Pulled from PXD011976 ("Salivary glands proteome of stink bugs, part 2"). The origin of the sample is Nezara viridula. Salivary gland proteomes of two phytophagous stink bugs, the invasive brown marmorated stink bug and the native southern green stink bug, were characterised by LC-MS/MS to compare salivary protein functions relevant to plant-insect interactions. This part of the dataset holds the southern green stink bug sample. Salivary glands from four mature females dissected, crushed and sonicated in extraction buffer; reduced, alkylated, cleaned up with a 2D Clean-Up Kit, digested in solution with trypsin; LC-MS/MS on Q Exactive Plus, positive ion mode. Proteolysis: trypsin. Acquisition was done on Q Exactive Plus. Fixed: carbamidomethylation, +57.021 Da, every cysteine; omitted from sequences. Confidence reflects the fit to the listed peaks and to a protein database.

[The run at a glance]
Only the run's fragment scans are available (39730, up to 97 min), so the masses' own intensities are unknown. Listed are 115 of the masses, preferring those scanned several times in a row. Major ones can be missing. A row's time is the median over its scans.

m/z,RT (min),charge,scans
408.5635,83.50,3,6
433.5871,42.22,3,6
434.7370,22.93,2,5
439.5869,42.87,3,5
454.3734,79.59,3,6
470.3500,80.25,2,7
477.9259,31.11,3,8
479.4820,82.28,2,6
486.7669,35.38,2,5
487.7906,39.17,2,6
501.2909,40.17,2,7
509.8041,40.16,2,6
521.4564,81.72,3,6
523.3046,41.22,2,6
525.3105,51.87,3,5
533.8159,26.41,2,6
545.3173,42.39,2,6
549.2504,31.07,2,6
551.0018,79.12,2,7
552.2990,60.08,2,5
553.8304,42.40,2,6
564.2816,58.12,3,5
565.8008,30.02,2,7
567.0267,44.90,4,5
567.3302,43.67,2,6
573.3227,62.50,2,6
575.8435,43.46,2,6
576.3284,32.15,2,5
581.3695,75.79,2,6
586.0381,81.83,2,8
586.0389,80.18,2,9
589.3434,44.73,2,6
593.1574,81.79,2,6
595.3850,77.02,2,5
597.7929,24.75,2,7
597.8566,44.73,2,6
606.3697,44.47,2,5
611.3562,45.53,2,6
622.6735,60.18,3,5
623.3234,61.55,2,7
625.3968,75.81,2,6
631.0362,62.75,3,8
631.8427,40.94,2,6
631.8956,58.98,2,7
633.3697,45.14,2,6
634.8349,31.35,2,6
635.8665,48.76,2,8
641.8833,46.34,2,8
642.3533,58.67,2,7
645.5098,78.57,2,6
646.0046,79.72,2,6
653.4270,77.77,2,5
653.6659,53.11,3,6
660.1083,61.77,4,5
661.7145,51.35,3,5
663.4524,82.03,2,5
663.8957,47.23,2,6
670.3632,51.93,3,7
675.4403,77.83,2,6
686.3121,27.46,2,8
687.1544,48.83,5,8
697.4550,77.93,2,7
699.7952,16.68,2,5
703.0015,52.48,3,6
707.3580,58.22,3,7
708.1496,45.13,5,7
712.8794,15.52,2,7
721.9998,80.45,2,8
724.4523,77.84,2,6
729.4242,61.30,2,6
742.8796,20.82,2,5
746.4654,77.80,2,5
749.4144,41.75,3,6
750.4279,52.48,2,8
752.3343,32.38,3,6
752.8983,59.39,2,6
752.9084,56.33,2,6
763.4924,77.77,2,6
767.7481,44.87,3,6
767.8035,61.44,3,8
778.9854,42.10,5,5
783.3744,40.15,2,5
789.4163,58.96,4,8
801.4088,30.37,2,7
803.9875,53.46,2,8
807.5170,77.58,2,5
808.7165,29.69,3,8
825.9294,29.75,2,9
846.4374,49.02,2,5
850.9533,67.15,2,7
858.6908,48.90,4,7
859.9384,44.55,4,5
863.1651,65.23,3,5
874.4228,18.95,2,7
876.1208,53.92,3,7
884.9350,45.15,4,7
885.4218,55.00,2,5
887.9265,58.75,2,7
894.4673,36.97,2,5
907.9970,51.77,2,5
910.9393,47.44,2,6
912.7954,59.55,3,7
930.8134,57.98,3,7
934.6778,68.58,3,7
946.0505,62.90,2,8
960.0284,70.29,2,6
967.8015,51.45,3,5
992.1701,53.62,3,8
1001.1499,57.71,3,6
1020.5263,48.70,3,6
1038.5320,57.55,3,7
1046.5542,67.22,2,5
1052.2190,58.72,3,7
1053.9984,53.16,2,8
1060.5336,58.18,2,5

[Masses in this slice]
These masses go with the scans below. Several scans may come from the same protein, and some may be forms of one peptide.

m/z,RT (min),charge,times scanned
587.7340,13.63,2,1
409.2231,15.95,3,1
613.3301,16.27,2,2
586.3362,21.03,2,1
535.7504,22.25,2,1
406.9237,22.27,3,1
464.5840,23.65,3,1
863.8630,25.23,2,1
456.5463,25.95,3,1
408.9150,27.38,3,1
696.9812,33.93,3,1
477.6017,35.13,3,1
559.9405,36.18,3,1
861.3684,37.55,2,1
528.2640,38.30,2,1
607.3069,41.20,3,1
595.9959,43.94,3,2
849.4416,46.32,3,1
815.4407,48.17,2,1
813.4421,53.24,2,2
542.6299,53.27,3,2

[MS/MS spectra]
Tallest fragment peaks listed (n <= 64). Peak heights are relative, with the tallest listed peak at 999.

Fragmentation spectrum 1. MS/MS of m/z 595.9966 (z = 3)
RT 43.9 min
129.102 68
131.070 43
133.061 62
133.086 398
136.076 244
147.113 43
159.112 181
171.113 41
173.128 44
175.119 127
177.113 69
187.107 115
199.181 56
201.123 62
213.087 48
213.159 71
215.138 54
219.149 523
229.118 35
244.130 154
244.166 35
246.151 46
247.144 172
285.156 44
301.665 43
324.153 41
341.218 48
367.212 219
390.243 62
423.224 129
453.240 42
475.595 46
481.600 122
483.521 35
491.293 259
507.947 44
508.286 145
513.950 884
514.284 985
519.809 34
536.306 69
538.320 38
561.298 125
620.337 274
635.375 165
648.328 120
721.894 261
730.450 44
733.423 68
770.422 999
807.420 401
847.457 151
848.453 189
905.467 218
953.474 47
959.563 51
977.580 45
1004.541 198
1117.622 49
Proposed peptide: FVPPEVLVGDLETSKR
ID confidence: 0.99
Protein: Glucosidase II subunit alpha (NEZAVI_LOCUS6375, A0A9P0H6F1)
Peaks accounted for: 770.422 y(14)²⁺, 514.284 y(14)³⁺ 13C, 513.950 y(14)³⁺, 219.149 a(2), 620.337 y(5), 721.894 y(13)²⁺, 491.293 y(4), 367.212 y(6)²⁺, 905.467 y(8), 1004.541 y(9), 848.453 y(7), 247.144 b(2), 635.375 int(PPEVLV), 423.224 int(VPPE), 175.119 y(1), 481.600 y(13)³⁺, 536.306 int(PPEVL), 733.423 y(6), 390.243 y(3), 1117.622 y(10), 246.151 y(4)²⁺, 301.665 y(5)-H2O²⁺, 453.240 y(8)²⁺, 324.153 int(PPE), 538.320 int(PEVLV)
Further peaks fit a co-eluting peptide: LSIISHAIAAYSGSLER, 3+, precursor 596.66. Ions: 201.123 b(2), 561.298 y(5), 648.328 y(6), 953.474 y(9), 977.580 b(10)

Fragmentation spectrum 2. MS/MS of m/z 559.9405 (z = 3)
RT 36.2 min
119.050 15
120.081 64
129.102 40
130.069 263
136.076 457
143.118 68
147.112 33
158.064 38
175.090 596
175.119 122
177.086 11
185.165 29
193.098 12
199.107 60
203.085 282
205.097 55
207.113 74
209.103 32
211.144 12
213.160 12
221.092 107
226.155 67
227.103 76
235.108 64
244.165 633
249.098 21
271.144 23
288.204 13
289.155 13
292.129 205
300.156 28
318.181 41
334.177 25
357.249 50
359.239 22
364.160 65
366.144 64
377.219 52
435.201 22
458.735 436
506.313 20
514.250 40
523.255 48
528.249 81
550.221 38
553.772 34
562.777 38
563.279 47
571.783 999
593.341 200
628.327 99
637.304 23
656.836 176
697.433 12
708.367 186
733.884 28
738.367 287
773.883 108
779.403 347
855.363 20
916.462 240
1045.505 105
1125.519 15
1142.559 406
Proposed peptide: MAYGLPEHADSFALR
ID confidence: 0.99
Protein: Glucosidase II subunit alpha (NEZAVI_LOCUS6375, A0A9P0H6F1)
Peaks accounted for: 571.783 y(10)²⁺, 175.090 a(2), 136.076 Y immonium, 458.735 y(8)²⁺, 1142.559 y(10), 779.403 y(7), 738.367 y(13)²⁺, 203.085 b(2), 916.462 y(8), 292.129 int(AYG), 593.341 y(5), 708.367 y(6), 656.836 y(12)²⁺, 175.119 y(1), 773.883 y(14)²⁺, 221.092 int(YG), 1045.505 y(9), 628.327 y(11)²⁺, 227.103 int(PE), 207.113 int(AY-CO), 364.160 int(PEH), 235.108 int(AY), 120.081 F immonium, 199.107 int(PE-CO), 523.255 y(9)²⁺, 563.279 y(10)-H2O²⁺ 13C, 514.250 y(9)-H2O²⁺, 550.221 int(PEHAD), 562.777 y(10)-H2O²⁺, 209.103 int(HA), 334.177 int(YGL), 359.239 y(3), 435.201 int(PEHA), 506.313 y(4), 288.204 y(2), 193.098 int(YG-CO), 211.144 int(LP)

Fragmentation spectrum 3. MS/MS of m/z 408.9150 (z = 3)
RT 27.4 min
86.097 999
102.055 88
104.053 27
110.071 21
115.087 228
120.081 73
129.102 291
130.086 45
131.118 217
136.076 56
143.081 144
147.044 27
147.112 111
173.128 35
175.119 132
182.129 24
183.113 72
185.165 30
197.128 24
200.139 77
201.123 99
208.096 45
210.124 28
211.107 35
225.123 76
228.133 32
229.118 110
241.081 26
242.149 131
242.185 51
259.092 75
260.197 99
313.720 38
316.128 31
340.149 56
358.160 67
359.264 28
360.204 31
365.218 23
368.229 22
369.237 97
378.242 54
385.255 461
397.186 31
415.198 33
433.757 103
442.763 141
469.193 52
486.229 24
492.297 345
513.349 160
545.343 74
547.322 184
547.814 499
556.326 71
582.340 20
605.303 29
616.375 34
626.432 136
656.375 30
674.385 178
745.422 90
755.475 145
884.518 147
Proposed peptide: LQVEELKPLR
ID confidence: 0.99
Protein: Glucosidase II subunit alpha (NEZAVI_LOCUS6375, A0A9P0H6F1)
Peaks accounted for: 86.097 L/I immonium, 547.814 y(9)-NH3²⁺, 385.255 y(3), 492.297 y(8)²⁺, 547.322 y(9)-H2O²⁺, 513.349 y(4), 884.518 y(7), 755.475 y(6), 442.763 y(7)²⁺, 626.432 y(5), 175.119 y(1), 242.149 b(2), 229.118 int(VE), 433.757 y(7)-H2O²⁺, 201.123 int(VE-CO), 369.237 y(6)-H2O²⁺, 102.055 E immonium, 200.139 int(QV-CO), 225.123 b(2)-NH3, 259.092 int(EE), 556.326 y(9)²⁺, 358.160 int(VEE), 340.149 int(VEE-H2O), 378.242 y(6)²⁺, 242.185 int(LK), 313.720 y(5)²⁺, 211.107 int(VE-H2O), 228.133 int(QV), 241.081 int(EE-H2O), 368.229 y(3)-NH3

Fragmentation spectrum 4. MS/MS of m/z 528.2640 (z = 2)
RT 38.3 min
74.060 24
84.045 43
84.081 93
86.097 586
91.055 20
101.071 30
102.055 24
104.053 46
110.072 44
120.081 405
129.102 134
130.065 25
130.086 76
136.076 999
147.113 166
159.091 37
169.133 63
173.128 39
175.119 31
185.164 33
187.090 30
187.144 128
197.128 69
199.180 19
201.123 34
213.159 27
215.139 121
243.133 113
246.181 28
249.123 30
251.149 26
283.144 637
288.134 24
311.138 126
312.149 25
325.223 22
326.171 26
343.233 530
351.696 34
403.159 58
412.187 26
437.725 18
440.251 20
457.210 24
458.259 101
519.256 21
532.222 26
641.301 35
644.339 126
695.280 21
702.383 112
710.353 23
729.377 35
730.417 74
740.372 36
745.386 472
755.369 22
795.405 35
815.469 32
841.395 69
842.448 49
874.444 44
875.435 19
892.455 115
Proposed peptide: YFTWDPVK
ID confidence: 0.99
Protein: Glucosidase II subunit alpha (NEZAVI_LOCUS6375, A0A9P0H6F1)
Peaks accounted for: 136.076 Y immonium, 283.144 a(2), 343.233 y(3), 745.386 y(6), 120.081 F immonium, 147.113 y(1), 129.102 y(1)-H2O, 644.339 y(5), 311.138 b(2), 892.455 y(7), 458.259 y(4), 84.081 K-NH3 immonium, 130.086 y(1)-NH3, 197.128 int(PV), 169.133 int(PV-CO), 403.159 int(TWD), 874.444 y(7)-H2O, 159.091 W immonium, 249.123 int(FT), 246.181 y(2), 412.187 b(3), 288.134 int(TW), 74.060 T immonium, 325.223 y(3)-H2O, 519.256 p-H2O²⁺, 695.280 b(5)-H2O, 440.251 y(4)-H2O, 875.435 y(7)-NH3, 437.725 y(7)-H2O²⁺

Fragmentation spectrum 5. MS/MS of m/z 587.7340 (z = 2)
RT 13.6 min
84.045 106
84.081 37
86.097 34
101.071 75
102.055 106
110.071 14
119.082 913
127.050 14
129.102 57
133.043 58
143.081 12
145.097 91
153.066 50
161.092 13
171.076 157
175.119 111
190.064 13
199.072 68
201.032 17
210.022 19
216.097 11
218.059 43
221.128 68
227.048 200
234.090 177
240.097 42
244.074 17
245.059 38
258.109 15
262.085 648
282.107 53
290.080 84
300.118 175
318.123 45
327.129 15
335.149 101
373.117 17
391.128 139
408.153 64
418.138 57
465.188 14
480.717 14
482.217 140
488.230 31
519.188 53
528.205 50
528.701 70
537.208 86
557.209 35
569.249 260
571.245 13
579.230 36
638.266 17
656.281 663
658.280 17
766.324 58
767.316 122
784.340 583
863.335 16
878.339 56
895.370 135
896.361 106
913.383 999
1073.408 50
Proposed peptide: TCEQSSFCR
ID confidence: 0.99
Protein: Glucosidase II subunit alpha (NEZAVI_LOCUS6375, A0A9P0H6F1)
Peaks accounted for: 913.383 y(7), 656.281 y(5), 262.085 b(2), 784.340 y(6), 569.249 y(4), 234.090 a(2), 482.217 y(3), 391.128 b(3), 895.370 y(7)-H2O, 767.316 y(6)-NH3, 175.119 y(1), 896.361 y(7)-NH3, 84.045 E-H2O immonium, 102.055 E immonium, 335.149 y(2), 537.208 y(8)²⁺, 290.080 int(CE), 101.071 Q immonium, 528.701 y(8)-NH3²⁺, 133.043 C(cam) immonium, 766.324 y(6)-H2O, 418.138 int(CEQ), 519.188 b(4), 1073.408 y(8), 528.205 y(8)-H2O²⁺, 318.123 y(2)-NH3, 240.097 int(EQ-H2O), 373.117 b(3)-H2O, 244.074 b(2)-H2O, 638.266 y(5)-H2O, 258.109 int(EQ), 465.188 y(3)-NH3, 216.097 int(QS)

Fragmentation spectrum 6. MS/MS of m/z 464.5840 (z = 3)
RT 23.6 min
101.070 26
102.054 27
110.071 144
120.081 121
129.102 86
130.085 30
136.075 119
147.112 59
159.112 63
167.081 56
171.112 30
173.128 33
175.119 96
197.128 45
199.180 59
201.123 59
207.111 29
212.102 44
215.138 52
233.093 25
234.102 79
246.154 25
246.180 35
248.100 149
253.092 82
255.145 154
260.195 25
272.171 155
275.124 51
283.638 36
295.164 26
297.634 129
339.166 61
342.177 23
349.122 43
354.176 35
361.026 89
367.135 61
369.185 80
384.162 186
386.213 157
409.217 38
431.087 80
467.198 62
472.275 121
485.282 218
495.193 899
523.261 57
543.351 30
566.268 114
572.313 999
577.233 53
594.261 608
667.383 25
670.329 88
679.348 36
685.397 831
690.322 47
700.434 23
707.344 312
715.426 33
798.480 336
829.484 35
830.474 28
Proposed peptide: HDNQVLISVNPR
ID confidence: 0.99
Protein: Glucosidase II subunit alpha (NEZAVI_LOCUS6375, A0A9P0H6F1)
Peaks accounted for: 572.313 y(5), 495.193 b(4), 685.397 y(6), 594.261 b(5), 798.480 y(7), 707.344 b(6), 485.282 y(4), 386.213 y(3), 272.171 y(2), 255.145 y(2)-NH3, 248.100 b(4)²⁺, 110.071 H immonium, 297.634 b(5)²⁺, 566.268 a(5), 175.119 y(1), 253.092 b(2), 369.185 y(3)-NH3, 467.198 a(4), 367.135 b(3), 201.123 int(IS), 577.233 b(5)-NH3, 690.322 b(6)-NH3, 212.102 int(NP), 349.122 b(3)-H2O, 679.348 a(6), 354.176 b(6)²⁺, 173.128 int(IS-CO), 101.070 Q immonium, 667.383 y(6)-H2O, 342.177 int(NQV)

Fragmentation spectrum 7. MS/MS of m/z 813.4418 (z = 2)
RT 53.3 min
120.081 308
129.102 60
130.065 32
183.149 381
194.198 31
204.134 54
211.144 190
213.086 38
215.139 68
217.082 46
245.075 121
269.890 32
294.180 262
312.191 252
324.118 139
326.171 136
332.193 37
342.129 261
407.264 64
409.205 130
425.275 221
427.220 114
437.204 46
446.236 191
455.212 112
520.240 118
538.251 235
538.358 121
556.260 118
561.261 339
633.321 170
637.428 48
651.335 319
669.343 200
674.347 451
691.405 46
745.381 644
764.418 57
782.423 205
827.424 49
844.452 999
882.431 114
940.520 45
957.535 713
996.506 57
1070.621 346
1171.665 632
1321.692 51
Proposed peptide: EDPITLIVALDNQGK
ID confidence: 0.99
Protein: Glucosidase II subunit alpha (NEZAVI_LOCUS6375, A0A9P0H6F1)
Peaks accounted for: 844.452 y(8), 957.535 y(9), 745.381 y(7), 1171.665 y(11), 674.347 y(6), 183.149 int(PI-CO), 1070.621 y(10), 561.261 y(5), 651.335 b(6)-H2O, 294.180 int(PIT-H2O), 342.129 b(3), 312.191 int(PIT), 538.251 b(5)-H2O, 425.275 int(PITL), 782.423 b(7), 669.343 b(6), 446.236 y(4), 211.144 int(PI), 324.118 b(3)-H2O, 326.171 int(DPI), 245.075 b(2), 538.358 int(PITLI), 556.260 b(5), 427.220 a(4), 455.212 b(4), 215.139 int(IT), 129.102 y(1)-H2O, 764.418 b(7)-H2O, 204.134 y(2), 827.424 y(8)-NH3, 637.428 int(PITLIV), 217.082 a(2), 691.405 y(13)²⁺, 437.204 b(4)-H2O, 213.086 int(DP), 332.193 y(3)

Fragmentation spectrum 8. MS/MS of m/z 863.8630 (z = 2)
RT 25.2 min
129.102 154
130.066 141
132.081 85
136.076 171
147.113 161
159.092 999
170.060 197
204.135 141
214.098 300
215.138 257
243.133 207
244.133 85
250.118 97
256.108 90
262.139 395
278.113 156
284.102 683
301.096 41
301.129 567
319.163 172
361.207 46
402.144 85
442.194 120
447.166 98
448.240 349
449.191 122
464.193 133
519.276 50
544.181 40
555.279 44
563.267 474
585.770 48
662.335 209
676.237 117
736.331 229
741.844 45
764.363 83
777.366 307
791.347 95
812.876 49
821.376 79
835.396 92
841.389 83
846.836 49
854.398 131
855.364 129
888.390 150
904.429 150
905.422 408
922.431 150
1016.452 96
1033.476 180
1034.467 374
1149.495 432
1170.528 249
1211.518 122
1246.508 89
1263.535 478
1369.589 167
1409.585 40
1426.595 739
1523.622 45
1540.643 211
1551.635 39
Proposed peptide: WNYNDEQDVDSVDK
ID confidence: 0.99
Protein: Glucosidase II subunit alpha (NEZAVI_LOCUS6375, A0A9P0H6F1)
Peaks accounted for: 159.092 W immonium, 1426.595 y(12), 284.102 b(2)-NH3, 301.129 b(2), 1263.535 y(11), 563.267 y(5), 1149.495 y(10), 905.422 y(8), 262.139 y(2), 1034.467 y(9), 448.240 y(4), 777.366 y(7), 1540.643 y(13), 662.335 y(6), 136.076 Y immonium, 147.113 y(1), 278.113 int(NY), 129.102 y(1)-H2O, 888.390 y(8)-NH3, 464.193 b(3), 676.237 b(5)-NH3, 447.166 b(3)-NH3, 250.118 int(NY-CO), 1016.452 y(9)-H2O, 1246.508 y(11)-NH3, 361.207 y(3), 1523.622 y(13)-NH3
Further peaks fit a co-eluting peptide: EILGTCQSVGCTVDGK, 2+, precursor 862.40. Ions: 204.135 y(2), 243.133 b(2), 319.163 y(3), 519.276 y(5), 736.331 y(7), 835.396 y(8), 922.431 y(9)

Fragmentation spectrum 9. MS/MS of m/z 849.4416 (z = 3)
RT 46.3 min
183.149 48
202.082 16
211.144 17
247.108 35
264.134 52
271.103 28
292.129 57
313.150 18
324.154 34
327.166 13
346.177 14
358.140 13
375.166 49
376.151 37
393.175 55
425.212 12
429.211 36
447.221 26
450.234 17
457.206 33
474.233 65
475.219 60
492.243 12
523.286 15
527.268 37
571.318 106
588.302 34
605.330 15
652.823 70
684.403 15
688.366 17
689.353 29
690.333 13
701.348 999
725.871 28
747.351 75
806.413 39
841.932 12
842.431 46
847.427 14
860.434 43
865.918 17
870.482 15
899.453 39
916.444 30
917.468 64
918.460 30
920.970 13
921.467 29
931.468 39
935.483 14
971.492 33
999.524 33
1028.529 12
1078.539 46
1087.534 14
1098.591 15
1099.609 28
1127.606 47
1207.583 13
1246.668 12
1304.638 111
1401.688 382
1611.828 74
Proposed peptide: QYTVLTGTAPIPPEFALGYHQSR
ID confidence: 0.99
Protein: Glucosidase II subunit alpha (NEZAVI_LOCUS6375, A0A9P0H6F1)
Peaks accounted for: 701.348 y(12)²⁺, 1401.688 y(12), 1304.638 y(11), 747.351 y(6), 1611.828 y(14), 652.823 y(11)²⁺, 474.233 b(4)-H2O, 917.468 b(9)-H2O, 475.219 b(4)-NH3, 292.129 b(2), 393.175 b(3), 264.134 y(4)²⁺, 375.166 b(3)-H2O, 183.149 int(PI-CO), 1127.606 b(11)-H2O, 1078.539 y(9), 842.431 y(7)-H2O, 860.434 y(7), 806.413 y(14)²⁺, 931.468 y(8), 527.268 y(4), 376.151 b(3)-NH3, 324.154 int(PPE), 588.302 b(5)-NH3, 971.492 y(18)²⁺, 918.460 b(9)-NH3, 689.353 b(6)-NH3, 688.366 b(6)-H2O, 211.144 int(PI), 605.330 b(5), 847.427 b(8)-NH3, 935.483 b(9), 1207.583 y(10), 327.166 int(GTAP), 690.333 y(5), 920.970 y(17)²⁺, 841.932 y(15)²⁺, 492.243 b(4)
Further peaks fit a co-eluting peptide: NSSYFVEWIPNNVK, 2+, precursor 848.92. Ions: 202.082 b(2), 571.318 y(5), 684.403 y(6), 870.482 y(7), 999.524 y(8), 1098.591 y(9)

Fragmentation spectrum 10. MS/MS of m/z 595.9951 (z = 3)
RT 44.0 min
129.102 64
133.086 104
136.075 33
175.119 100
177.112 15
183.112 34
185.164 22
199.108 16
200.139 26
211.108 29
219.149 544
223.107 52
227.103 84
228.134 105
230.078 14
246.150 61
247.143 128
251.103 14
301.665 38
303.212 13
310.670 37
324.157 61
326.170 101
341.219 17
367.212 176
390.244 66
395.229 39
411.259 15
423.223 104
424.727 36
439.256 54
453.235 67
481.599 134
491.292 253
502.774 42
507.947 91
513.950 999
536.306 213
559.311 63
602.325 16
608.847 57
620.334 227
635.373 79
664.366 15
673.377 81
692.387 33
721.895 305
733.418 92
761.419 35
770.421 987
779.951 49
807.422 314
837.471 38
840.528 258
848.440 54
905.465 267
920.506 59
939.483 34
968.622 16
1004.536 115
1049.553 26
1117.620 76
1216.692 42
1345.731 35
The same precursor as scan 1 and at about the same time. The peaks in common include scan 1's y(8), y(8)²⁺, y(9), y(10), y(13)²⁺, y(13)³⁺, y(14)²⁺ and y(14)³⁺.
Proposed peptide: FVPPEVLVGDLETSKR
ID confidence: 0.99
Protein: Glucosidase II subunit alpha (NEZAVI_LOCUS6375, A0A9P0H6F1)
Peaks accounted for: 513.950 y(14)³⁺, 770.421 y(14)²⁺, 219.149 a(2), 721.895 y(13)²⁺, 905.465 y(8), 491.292 y(4), 620.334 y(5), 536.306 int(PPEVL), 367.212 y(6)²⁺, 481.599 y(13)³⁺, 247.143 b(2), 1004.536 y(9), 423.223 int(VPPE), 326.170 int(PEV), 175.119 y(1), 733.418 y(6), 227.103 int(PE), 635.373 int(PPEVLV), 1117.620 y(10), 453.235 y(8)²⁺, 390.244 y(3), 559.311 y(10)²⁺, 324.157 int(PPE), 246.150 y(4)²⁺, 608.847 y(11)²⁺, 439.256 int(PEVL), 848.440 y(7), 1216.692 y(11), 502.774 y(9)²⁺, 301.665 y(5)-H2O²⁺, 310.670 y(5)²⁺, 424.727 y(7)²⁺, 761.419 y(14)-H2O²⁺, 1345.731 y(12), 602.325 y(5)-H2O, 199.108 int(PE-CO), 664.366 y(12)-H2O²⁺, 303.212 y(2)

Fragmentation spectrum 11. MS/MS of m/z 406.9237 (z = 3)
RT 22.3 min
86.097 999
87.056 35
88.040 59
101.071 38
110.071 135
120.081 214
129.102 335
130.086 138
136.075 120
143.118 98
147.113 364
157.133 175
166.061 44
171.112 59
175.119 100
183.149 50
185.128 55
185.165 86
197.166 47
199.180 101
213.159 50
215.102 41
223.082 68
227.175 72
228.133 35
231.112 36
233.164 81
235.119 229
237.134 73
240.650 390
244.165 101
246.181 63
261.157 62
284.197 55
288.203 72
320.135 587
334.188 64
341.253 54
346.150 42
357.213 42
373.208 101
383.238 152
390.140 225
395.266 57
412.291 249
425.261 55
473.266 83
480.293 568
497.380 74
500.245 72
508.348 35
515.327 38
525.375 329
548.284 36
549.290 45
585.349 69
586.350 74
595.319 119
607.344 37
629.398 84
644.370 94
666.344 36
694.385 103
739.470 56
Proposed peptide: KLVAIVDPHVK
ID confidence: 0.99
Protein: Glucosidase II subunit alpha (NEZAVI_LOCUS6375, A0A9P0H6F1)
Peaks accounted for: 86.097 L/I immonium, 480.293 y(4), 240.650 y(4)²⁺, 147.113 y(1), 129.102 y(1)-H2O, 525.375 b(5), 412.291 b(4), 235.119 int(PH), 157.133 int(AI-CO), 383.238 y(3), 130.086 y(1)-NH3, 110.071 H immonium, 595.319 y(5), 694.385 y(6), 143.118 int(VA-CO), 185.165 int(LV-CO), 497.380 a(5), 237.134 int(HV), 334.188 int(PHV), 246.181 y(2), 88.040 D immonium, 171.112 int(VA), 395.266 b(4)-NH3, 739.470 b(7), 284.197 int(LVA), 185.128 int(AI), 341.253 b(3), 213.159 int(LV), 215.102 int(VD), 508.348 b(5)-NH3

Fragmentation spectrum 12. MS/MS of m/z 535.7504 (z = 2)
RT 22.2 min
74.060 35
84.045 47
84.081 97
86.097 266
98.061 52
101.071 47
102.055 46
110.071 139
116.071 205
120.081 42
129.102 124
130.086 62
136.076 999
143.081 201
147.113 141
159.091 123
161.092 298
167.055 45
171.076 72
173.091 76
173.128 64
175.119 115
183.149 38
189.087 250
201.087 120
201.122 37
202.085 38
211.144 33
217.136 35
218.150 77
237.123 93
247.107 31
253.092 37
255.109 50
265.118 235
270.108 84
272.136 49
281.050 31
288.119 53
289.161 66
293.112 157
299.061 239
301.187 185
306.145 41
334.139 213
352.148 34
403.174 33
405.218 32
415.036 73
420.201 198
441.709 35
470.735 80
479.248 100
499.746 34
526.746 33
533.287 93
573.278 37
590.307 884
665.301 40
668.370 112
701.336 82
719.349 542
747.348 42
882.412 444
Proposed peptide: STYEGLMNR
ID confidence: 0.99
Protein: Glucosidase II subunit alpha (NEZAVI_LOCUS6375, A0A9P0H6F1)
Peaks accounted for: 136.076 Y immonium, 590.307 y(5), 719.349 y(6), 882.412 y(7), 161.092 a(2), 86.097 L/I immonium, 189.087 b(2), 265.118 int(TY), 334.139 b(3)-H2O, 420.201 y(3), 293.112 int(YE), 175.119 y(1), 533.287 y(4), 237.123 int(TY-CO), 701.336 y(6)-H2O, 171.076 b(2)-H2O, 289.161 y(2), 272.136 y(2)-NH3, 84.045 E-H2O immonium, 102.055 E immonium, 573.278 y(5)-NH3, 74.060 T immonium, 441.709 y(7)²⁺, 352.148 b(3), 403.174 y(3)-NH3, 526.746 p-H2O²⁺, 247.107 int(TY-H2O)

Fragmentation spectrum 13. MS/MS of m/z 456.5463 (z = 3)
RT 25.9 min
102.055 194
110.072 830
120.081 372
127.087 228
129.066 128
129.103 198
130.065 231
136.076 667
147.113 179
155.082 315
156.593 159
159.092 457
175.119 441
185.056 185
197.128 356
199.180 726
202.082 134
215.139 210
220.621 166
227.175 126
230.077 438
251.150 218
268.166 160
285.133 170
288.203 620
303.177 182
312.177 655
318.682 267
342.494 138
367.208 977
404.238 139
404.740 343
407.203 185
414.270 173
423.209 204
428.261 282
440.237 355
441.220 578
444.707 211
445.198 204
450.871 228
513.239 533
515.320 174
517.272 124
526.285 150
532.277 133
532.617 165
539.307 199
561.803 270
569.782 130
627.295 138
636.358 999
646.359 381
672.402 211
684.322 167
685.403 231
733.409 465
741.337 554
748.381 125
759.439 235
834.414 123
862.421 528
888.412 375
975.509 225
Proposed peptide: DNLHFGGWEHR
ID confidence: 0.99
Protein: Glucosidase II subunit alpha (NEZAVI_LOCUS6375, A0A9P0H6F1)
Peaks accounted for: 110.072 H immonium, 312.177 y(2), 441.220 y(3), 741.337 b(7), 513.239 y(8)²⁺, 159.092 W immonium, 175.119 y(1), 230.077 b(2), 888.412 y(7), 120.081 F immonium, 450.871 p-NH3³⁺, 444.707 y(7)²⁺, 423.209 y(3)-H2O, 102.055 E immonium, 156.593 y(2)²⁺, 342.494 y(8)³⁺, 627.295 b(5), 202.082 a(2), 569.782 y(9)²⁺
Further peaks fit a co-eluting peptide: GPLMTPIGK, 2+, precursor 457.26. Ions: 147.113 y(1), 155.082 b(2), 268.166 b(3), 414.270 y(4), 515.320 y(5), 646.359 y(6), 759.439 y(7)

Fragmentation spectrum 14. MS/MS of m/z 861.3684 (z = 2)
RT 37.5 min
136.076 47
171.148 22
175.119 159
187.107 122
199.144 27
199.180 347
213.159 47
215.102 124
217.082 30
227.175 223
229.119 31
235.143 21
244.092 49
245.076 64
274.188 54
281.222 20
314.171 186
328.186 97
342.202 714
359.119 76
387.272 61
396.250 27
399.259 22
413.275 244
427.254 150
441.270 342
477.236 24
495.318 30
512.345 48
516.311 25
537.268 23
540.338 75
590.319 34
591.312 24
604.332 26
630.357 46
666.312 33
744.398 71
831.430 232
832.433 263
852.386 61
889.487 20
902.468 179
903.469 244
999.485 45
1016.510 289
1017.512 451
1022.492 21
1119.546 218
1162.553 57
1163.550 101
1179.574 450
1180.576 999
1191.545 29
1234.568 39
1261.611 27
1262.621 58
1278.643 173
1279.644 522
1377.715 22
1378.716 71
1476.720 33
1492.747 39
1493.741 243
Proposed peptide: DENEDPGLWEENFK
ID confidence: 0.90
Protein: Glucosidase II subunit alpha (NEZAVI_LOCUS6375, A0A9P0H6F1)
Peaks accounted for: 1119.546 y(9), 359.119 b(3), 245.076 b(2), 852.386 y(6), 1234.568 y(10), 666.312 y(5), 217.082 a(2), 537.268 y(4), 1022.492 y(8)

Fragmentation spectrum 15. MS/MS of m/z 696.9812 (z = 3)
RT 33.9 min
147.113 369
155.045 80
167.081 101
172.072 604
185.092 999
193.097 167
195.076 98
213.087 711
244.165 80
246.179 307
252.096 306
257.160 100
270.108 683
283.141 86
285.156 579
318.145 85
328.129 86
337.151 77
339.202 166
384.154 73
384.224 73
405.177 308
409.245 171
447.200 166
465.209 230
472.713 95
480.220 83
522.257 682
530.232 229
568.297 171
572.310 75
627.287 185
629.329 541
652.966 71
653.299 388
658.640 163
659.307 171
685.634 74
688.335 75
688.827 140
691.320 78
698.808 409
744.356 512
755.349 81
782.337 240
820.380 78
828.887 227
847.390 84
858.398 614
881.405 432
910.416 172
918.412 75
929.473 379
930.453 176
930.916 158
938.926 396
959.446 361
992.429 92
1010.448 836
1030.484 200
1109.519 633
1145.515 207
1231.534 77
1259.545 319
Proposed peptide: DPGYFLHNDATNN[+0.9840]GYYVK
ID confidence: 0.99
Protein: Glucosidase II subunit alpha (NEZAVI_LOCUS6375, A0A9P0H6F1)
Peaks accounted for: 185.092 a(2), 213.087 b(2), 270.108 b(3), 858.398 y(7), 629.329 y(5), 744.356 y(6), 698.808 y(12)²⁺, 938.926 y(16)²⁺, 147.113 y(1), 959.446 y(8), 1259.545 y(11), 246.179 y(2), 252.096 b(3)-H2O, 465.209 int(PGYF), 530.232 b(9)²⁺, 828.887 y(14)²⁺, 1145.515 y(10), 1030.484 y(9), 910.416 y(15)²⁺, 409.245 y(3), 658.640 y(17)³⁺, 195.076 b(2)-H2O, 472.713 b(8)²⁺, 318.145 int(PGY), 480.220 int(LHND), 755.349 y(13)²⁺, 820.380 y(14)-NH3²⁺, 1231.534 b(11), 572.310 y(4), 384.154 int(GYY)

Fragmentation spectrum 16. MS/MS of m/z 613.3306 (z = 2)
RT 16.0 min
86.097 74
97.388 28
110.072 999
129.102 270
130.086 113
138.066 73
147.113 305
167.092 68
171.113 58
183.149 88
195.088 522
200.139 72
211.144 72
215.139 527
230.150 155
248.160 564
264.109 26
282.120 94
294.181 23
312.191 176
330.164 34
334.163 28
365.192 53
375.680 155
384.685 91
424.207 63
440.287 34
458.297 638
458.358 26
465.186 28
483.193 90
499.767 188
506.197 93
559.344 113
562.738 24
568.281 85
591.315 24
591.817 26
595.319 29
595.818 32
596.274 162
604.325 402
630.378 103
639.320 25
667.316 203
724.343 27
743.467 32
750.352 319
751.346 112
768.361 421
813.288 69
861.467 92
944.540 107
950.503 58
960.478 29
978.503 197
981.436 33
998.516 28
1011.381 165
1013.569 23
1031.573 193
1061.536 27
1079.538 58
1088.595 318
Proposed peptide: HGSSNIATPITK
ID confidence: 0.99
Protein: Glucosidase II subunit alpha (NEZAVI_LOCUS6375, A0A9P0H6F1)
Peaks accounted for: 110.072 H immonium, 458.297 y(4), 248.160 y(2), 215.139 int(IT), 195.088 b(2), 768.361 b(8), 604.325 p-H2O²⁺, 750.352 b(8)-H2O, 1088.595 y(11), 147.113 y(1), 129.102 y(1)-H2O, 667.316 b(7), 978.503 b(10), 1031.573 y(10), 312.191 int(TPI), 596.274 b(6), 375.680 b(8)-H2O²⁺, 230.150 y(2)-H2O, 130.086 y(1)-NH3, 559.344 y(5), 944.540 y(9), 630.378 y(6), 282.120 b(3), 384.685 b(8)²⁺, 483.193 b(5), 183.149 int(PI-CO), 568.281 a(6), 86.097 L/I immonium, 211.144 int(PI), 167.092 a(2), 424.207 b(9)-H2O²⁺, 950.503 a(10), 1079.538 b(11), 440.287 y(4)-H2O, 743.467 y(7), 465.186 b(5)-H2O, 334.163 b(7)²⁺, 1061.536 b(11)-H2O, 264.109 b(3)-H2O, 639.320 a(7), 294.181 int(TPI-H2O), 1013.569 y(10)-H2O

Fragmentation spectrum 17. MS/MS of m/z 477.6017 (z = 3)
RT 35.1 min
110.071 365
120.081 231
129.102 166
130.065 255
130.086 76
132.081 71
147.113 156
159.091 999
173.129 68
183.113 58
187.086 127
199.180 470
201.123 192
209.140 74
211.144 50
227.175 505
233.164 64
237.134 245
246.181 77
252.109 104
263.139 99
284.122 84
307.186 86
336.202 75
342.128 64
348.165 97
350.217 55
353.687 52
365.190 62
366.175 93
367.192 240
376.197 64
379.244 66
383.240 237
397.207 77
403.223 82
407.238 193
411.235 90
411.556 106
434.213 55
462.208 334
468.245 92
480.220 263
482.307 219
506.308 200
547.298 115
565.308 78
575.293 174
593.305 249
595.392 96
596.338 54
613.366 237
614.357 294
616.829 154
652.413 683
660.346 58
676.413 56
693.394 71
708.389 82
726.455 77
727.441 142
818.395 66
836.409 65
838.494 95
Proposed peptide: EVHNIWGLVHVK
ID confidence: 0.99
Protein: Glucosidase II subunit alpha (NEZAVI_LOCUS6375, A0A9P0H6F1)
Peaks accounted for: 159.091 W immonium, 652.413 y(6), 110.071 H immonium, 462.208 b(4)-H2O, 480.220 b(4), 593.305 b(5), 237.134 int(VH), 383.240 y(3), 482.307 y(4), 407.238 int(GLVH), 201.123 a(2), 575.293 b(5)-H2O, 129.102 y(1)-H2O, 147.113 y(1), 252.109 int(HN), 348.165 b(3)-H2O, 595.392 y(5), 838.494 y(7), 366.175 b(3), 411.235 y(7)-NH3²⁺, 565.308 a(5), 246.181 y(2), 130.086 y(1)-NH3, 336.202 int(VHV), 209.140 int(VH-CO), 818.395 b(7)-H2O, 836.409 b(7), 365.190 int(HNI), 350.217 int(LVH)

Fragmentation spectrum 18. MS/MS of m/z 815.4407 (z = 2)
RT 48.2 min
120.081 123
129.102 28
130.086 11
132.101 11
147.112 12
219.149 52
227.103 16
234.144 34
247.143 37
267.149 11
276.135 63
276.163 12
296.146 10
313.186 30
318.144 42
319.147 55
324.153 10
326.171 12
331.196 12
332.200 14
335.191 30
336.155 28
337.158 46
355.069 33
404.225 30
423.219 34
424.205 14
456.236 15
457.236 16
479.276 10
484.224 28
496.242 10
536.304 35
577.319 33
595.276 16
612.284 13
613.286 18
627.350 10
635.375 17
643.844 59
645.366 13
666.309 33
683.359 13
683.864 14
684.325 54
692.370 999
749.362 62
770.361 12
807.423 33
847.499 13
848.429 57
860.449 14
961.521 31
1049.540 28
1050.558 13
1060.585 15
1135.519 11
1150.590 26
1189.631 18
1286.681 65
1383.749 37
Relative to scan 10, the neutral mass is about 156.10 Da lighter. Recurring here: that scan's b(2). Shifted by that mass: that scan's y(2) to 147.112 (y(1) here), y(3) to 234.144 (y(2) here), y(4) to 335.191 (y(3) here), y(6) to 577.319 (y(5) here), y(8) to 749.362 (y(7) here).
Proposed peptide: FVPPEVLVGDLETSK
ID confidence: 0.99
Protein: Glucosidase II subunit alpha (NEZAVI_LOCUS6375, A0A9P0H6F1)
Peaks accounted for: 692.370 y(13)²⁺, 120.081 F immonium, 1286.681 y(12), 749.362 y(7), 643.844 y(12)²⁺, 848.429 y(8), 219.149 a(2), 247.143 b(2), 536.304 int(PPEVL), 423.219 int(VPPE), 234.144 y(2), 577.319 y(5), 961.521 y(9), 335.191 y(3), 129.102 y(1)-H2O, 1189.631 y(11), 635.375 int(PPEVLV), 227.103 int(PE), 1060.585 y(10), 683.864 y(13)-NH3²⁺, 683.359 y(13)-H2O²⁺, 326.171 int(PEV), 147.112 y(1), 130.086 y(1)-NH3, 324.153 int(PPE)

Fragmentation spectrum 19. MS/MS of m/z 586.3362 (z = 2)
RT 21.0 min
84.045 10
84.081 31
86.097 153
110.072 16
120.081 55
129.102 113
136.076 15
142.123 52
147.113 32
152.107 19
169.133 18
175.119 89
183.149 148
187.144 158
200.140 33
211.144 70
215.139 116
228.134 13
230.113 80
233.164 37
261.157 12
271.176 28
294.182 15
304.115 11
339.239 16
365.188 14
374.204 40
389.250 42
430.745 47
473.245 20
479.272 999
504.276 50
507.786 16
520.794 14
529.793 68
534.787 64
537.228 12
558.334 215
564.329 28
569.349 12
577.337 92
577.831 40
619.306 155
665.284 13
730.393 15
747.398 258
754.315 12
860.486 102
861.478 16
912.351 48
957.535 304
Proposed peptide: LTPLKDDTLR
ID confidence: 0.99
Protein: Glucosidase II subunit alpha (NEZAVI_LOCUS6375, A0A9P0H6F1)
Peaks accounted for: 479.272 y(8)²⁺, 957.535 y(8), 747.398 y(6), 187.144 a(2), 619.306 y(5), 86.097 L/I immonium, 183.149 int(PL-CO), 215.139 b(2), 860.486 y(7), 577.337 p-H2O²⁺, 175.119 y(1), 211.144 int(PL), 529.793 y(9)²⁺, 504.276 y(4), 430.745 y(7)²⁺, 389.250 y(3), 374.204 y(6)²⁺, 84.081 K-NH3 immonium, 271.176 y(2)-NH3, 339.239 int(PLK), 294.182 b(3)-H2O, 520.794 y(9)-H2O²⁺

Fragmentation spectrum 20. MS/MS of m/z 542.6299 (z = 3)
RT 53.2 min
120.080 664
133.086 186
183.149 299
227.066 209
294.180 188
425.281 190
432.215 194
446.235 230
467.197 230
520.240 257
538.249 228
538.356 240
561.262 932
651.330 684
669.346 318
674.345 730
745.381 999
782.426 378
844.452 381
The same neutral mass as scan 7, at another charge and at about the same time. The peaks in common include scan 7's b(6), b(7), y(4), y(5), y(6), y(7) and y(8).
Proposed peptide: EDPITLIVALDNQGK
ID confidence: 0.90
Protein: Glucosidase II subunit alpha (NEZAVI_LOCUS6375, A0A9P0H6F1)
Peaks accounted for: 745.381 y(7), 561.262 y(5), 674.345 y(6), 651.330 b(6)-H2O, 844.452 y(8), 782.426 b(7), 669.346 b(6), 538.356 int(PITLI), 446.235 y(4), 538.249 b(5)-H2O, 227.066 b(2)-H2O

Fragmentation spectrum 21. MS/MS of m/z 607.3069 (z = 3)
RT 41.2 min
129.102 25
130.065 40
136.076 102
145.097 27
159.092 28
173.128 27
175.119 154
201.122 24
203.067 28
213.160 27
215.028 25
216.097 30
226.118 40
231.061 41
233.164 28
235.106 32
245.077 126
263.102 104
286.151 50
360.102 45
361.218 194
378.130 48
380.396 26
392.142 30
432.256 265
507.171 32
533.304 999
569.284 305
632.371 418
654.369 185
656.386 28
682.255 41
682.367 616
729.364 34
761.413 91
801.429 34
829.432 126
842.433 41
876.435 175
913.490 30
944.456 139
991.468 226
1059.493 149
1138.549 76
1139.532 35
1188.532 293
Proposed peptide: REPWLFDDEVTASVR
ID confidence: 0.99
Protein: Glucosidase II subunit alpha (NEZAVI_LOCUS6375, A0A9P0H6F1)
Peaks accounted for: 533.304 y(5), 682.367 b(5), 632.371 y(6), 569.284 b(4), 1188.532 b(9), 432.256 y(4), 991.468 y(9), 361.218 y(3), 654.369 a(5), 876.435 y(8), 175.119 y(1), 1059.493 b(8), 944.456 b(7), 829.432 b(6), 245.077 int(DE), 263.102 int(FD), 761.413 y(7), 1138.549 y(10), 286.151 b(2), 378.130 int(FDD), 360.102 int(DDE), 231.061 int(DD), 235.106 int(FD-CO), 507.171 int(FDDE), 159.092 W immonium, 203.067 int(DD-CO), 173.128 int(VT-CO), 201.122 int(VT)

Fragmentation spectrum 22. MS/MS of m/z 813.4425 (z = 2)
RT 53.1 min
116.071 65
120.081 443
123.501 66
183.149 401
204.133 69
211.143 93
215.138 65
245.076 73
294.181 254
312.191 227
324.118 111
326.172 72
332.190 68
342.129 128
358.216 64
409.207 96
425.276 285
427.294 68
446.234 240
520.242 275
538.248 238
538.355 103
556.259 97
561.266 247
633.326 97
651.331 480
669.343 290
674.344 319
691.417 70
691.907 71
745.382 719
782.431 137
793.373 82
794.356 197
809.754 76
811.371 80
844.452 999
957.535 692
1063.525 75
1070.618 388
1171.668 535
The same precursor as scan 7 and at about the same time. Shared peaks include scan 7's y(4), y(5), y(6), y(7), y(8), y(9), y(10) and y(11).
Proposed peptide: EDPITLIVALDNQGK
ID confidence: 0.99
Protein: Glucosidase II subunit alpha (NEZAVI_LOCUS6375, A0A9P0H6F1)
Peaks accounted for: 844.452 y(8), 745.382 y(7), 957.535 y(9), 1171.668 y(11), 651.331 b(6)-H2O, 183.149 int(PI-CO), 1070.618 y(10), 674.344 y(6), 669.343 b(6), 425.276 int(PITL), 294.181 int(PIT-H2O), 561.266 y(5), 446.234 y(4), 538.248 b(5)-H2O, 312.191 int(PIT), 782.431 b(7), 342.129 b(3), 324.118 b(3)-H2O, 538.355 int(PITLI), 556.259 b(5), 211.143 int(PI), 245.076 b(2), 326.172 int(DPI), 204.133 y(2), 332.190 y(3), 427.294 int(TLIV), 215.138 int(IT)

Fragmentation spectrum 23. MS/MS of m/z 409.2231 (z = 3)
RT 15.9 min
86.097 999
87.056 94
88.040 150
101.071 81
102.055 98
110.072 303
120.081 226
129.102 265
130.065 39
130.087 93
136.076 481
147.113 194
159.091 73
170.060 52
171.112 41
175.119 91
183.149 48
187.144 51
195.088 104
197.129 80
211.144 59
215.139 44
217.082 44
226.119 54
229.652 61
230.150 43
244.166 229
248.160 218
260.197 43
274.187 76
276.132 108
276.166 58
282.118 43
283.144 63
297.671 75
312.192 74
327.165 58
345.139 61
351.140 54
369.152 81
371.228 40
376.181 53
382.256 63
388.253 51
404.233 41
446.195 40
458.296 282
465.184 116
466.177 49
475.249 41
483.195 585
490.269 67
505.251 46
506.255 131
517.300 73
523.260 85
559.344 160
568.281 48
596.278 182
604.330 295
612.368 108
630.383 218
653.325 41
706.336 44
The same neutral mass as scan 16, in a different charge state and at about the same time. Shared peaks include scan 16's b(3), b(5), b(6), y(1), y(2), y(4), y(5) and y(6).
Proposed peptide: HGSSNIATPITK
ID confidence: 0.99
Protein: Glucosidase II subunit alpha (NEZAVI_LOCUS6375, A0A9P0H6F1)
Peaks accounted for: 86.097 L/I immonium, 483.195 b(5), 110.072 H immonium, 458.296 y(4), 129.102 y(1)-H2O, 630.383 y(6), 248.160 y(2), 147.113 y(1), 596.278 b(6), 559.344 y(5), 465.184 b(5)-H2O, 612.368 y(6)-H2O, 195.088 b(2), 87.056 N immonium, 130.087 y(1)-NH3, 369.152 b(4), 197.129 int(IT-H2O), 312.192 int(TPI), 229.652 y(4)²⁺, 211.144 int(PI), 351.140 b(4)-H2O, 187.144 int(IT-CO), 568.281 a(6), 183.149 int(PI-CO), 215.139 int(IT), 230.150 y(2)-H2O, 282.118 b(3)

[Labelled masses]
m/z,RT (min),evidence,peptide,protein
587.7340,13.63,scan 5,TCEQSSFCR,Glucosidase II subunit alpha (A0A9P0H6F1)
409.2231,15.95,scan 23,HGSSNIATPITK,Glucosidase II subunit alpha (A0A9P0H6F1)
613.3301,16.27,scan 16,HGSSNIATPITK,Glucosidase II subunit alpha (A0A9P0H6F1)
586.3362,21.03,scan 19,LTPLKDDTLR,Glucosidase II subunit alpha (A0A9P0H6F1)
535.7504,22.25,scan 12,STYEGLMNR,Glucosidase II subunit alpha (A0A9P0H6F1)
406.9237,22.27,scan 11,KLVAIVDPHVK,Glucosidase II subunit alpha (A0A9P0H6F1)
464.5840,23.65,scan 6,HDNQVLISVNPR,Glucosidase II subunit alpha (A0A9P0H6F1)
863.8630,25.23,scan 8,WNYNDEQDVDSVDK,Glucosidase II subunit alpha (A0A9P0H6F1)
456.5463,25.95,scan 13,DNLHFGGWEHR,Glucosidase II subunit alpha (A0A9P0H6F1)
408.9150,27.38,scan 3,LQVEELKPLR,Glucosidase II subunit alpha (A0A9P0H6F1)
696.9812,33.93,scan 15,DPGYFLHNDATNN[+0.9840]GYYVK,Glucosidase II subunit alpha (A0A9P0H6F1)
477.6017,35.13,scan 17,EVHNIWGLVHVK,Glucosidase II subunit alpha (A0A9P0H6F1)
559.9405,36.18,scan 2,MAYGLPEHADSFALR,Glucosidase II subunit alpha (A0A9P0H6F1)
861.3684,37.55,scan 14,DENEDPGLWEENFK,Glucosidase II subunit alpha (A0A9P0H6F1)
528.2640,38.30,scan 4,YFTWDPVK,Glucosidase II subunit alpha (A0A9P0H6F1)
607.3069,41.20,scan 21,REPWLFDDEVTASVR,Glucosidase II subunit alpha (A0A9P0H6F1)
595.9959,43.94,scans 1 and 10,FVPPEVLVGDLETSKR,Glucosidase II subunit alpha (A0A9P0H6F1)
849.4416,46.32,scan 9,QYTVLTGTAPIPPEFALGYHQSR,Glucosidase II subunit alpha (A0A9P0H6F1)
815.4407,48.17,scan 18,FVPPEVLVGDLETSK,Glucosidase II subunit alpha (A0A9P0H6F1)
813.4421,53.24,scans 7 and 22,EDPITLIVALDNQGK,Glucosidase II subunit alpha (A0A9P0H6F1)
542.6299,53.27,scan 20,EDPITLIVALDNQGK,Glucosidase II subunit alpha (A0A9P0H6F1)

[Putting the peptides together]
- Scans 1, 2, 3, 4, 5, 6, 7, 8, 9, 10, 11, 12, 13, 14, 15, 16, 17, 18, 19, 20, 21, 22 and 23: 19 peptides of Glucosidase II subunit alpha (NEZAVI_LOCUS6375, A0A9P0H6F1). These scans cover residues 31-39, 84-103, 106-121, 154-165, 181-194, 218-232, 338-374, 398-405, 422-432, 434-451, 519-550, 649-663, 752-763 and 789-803 of its 908 residues.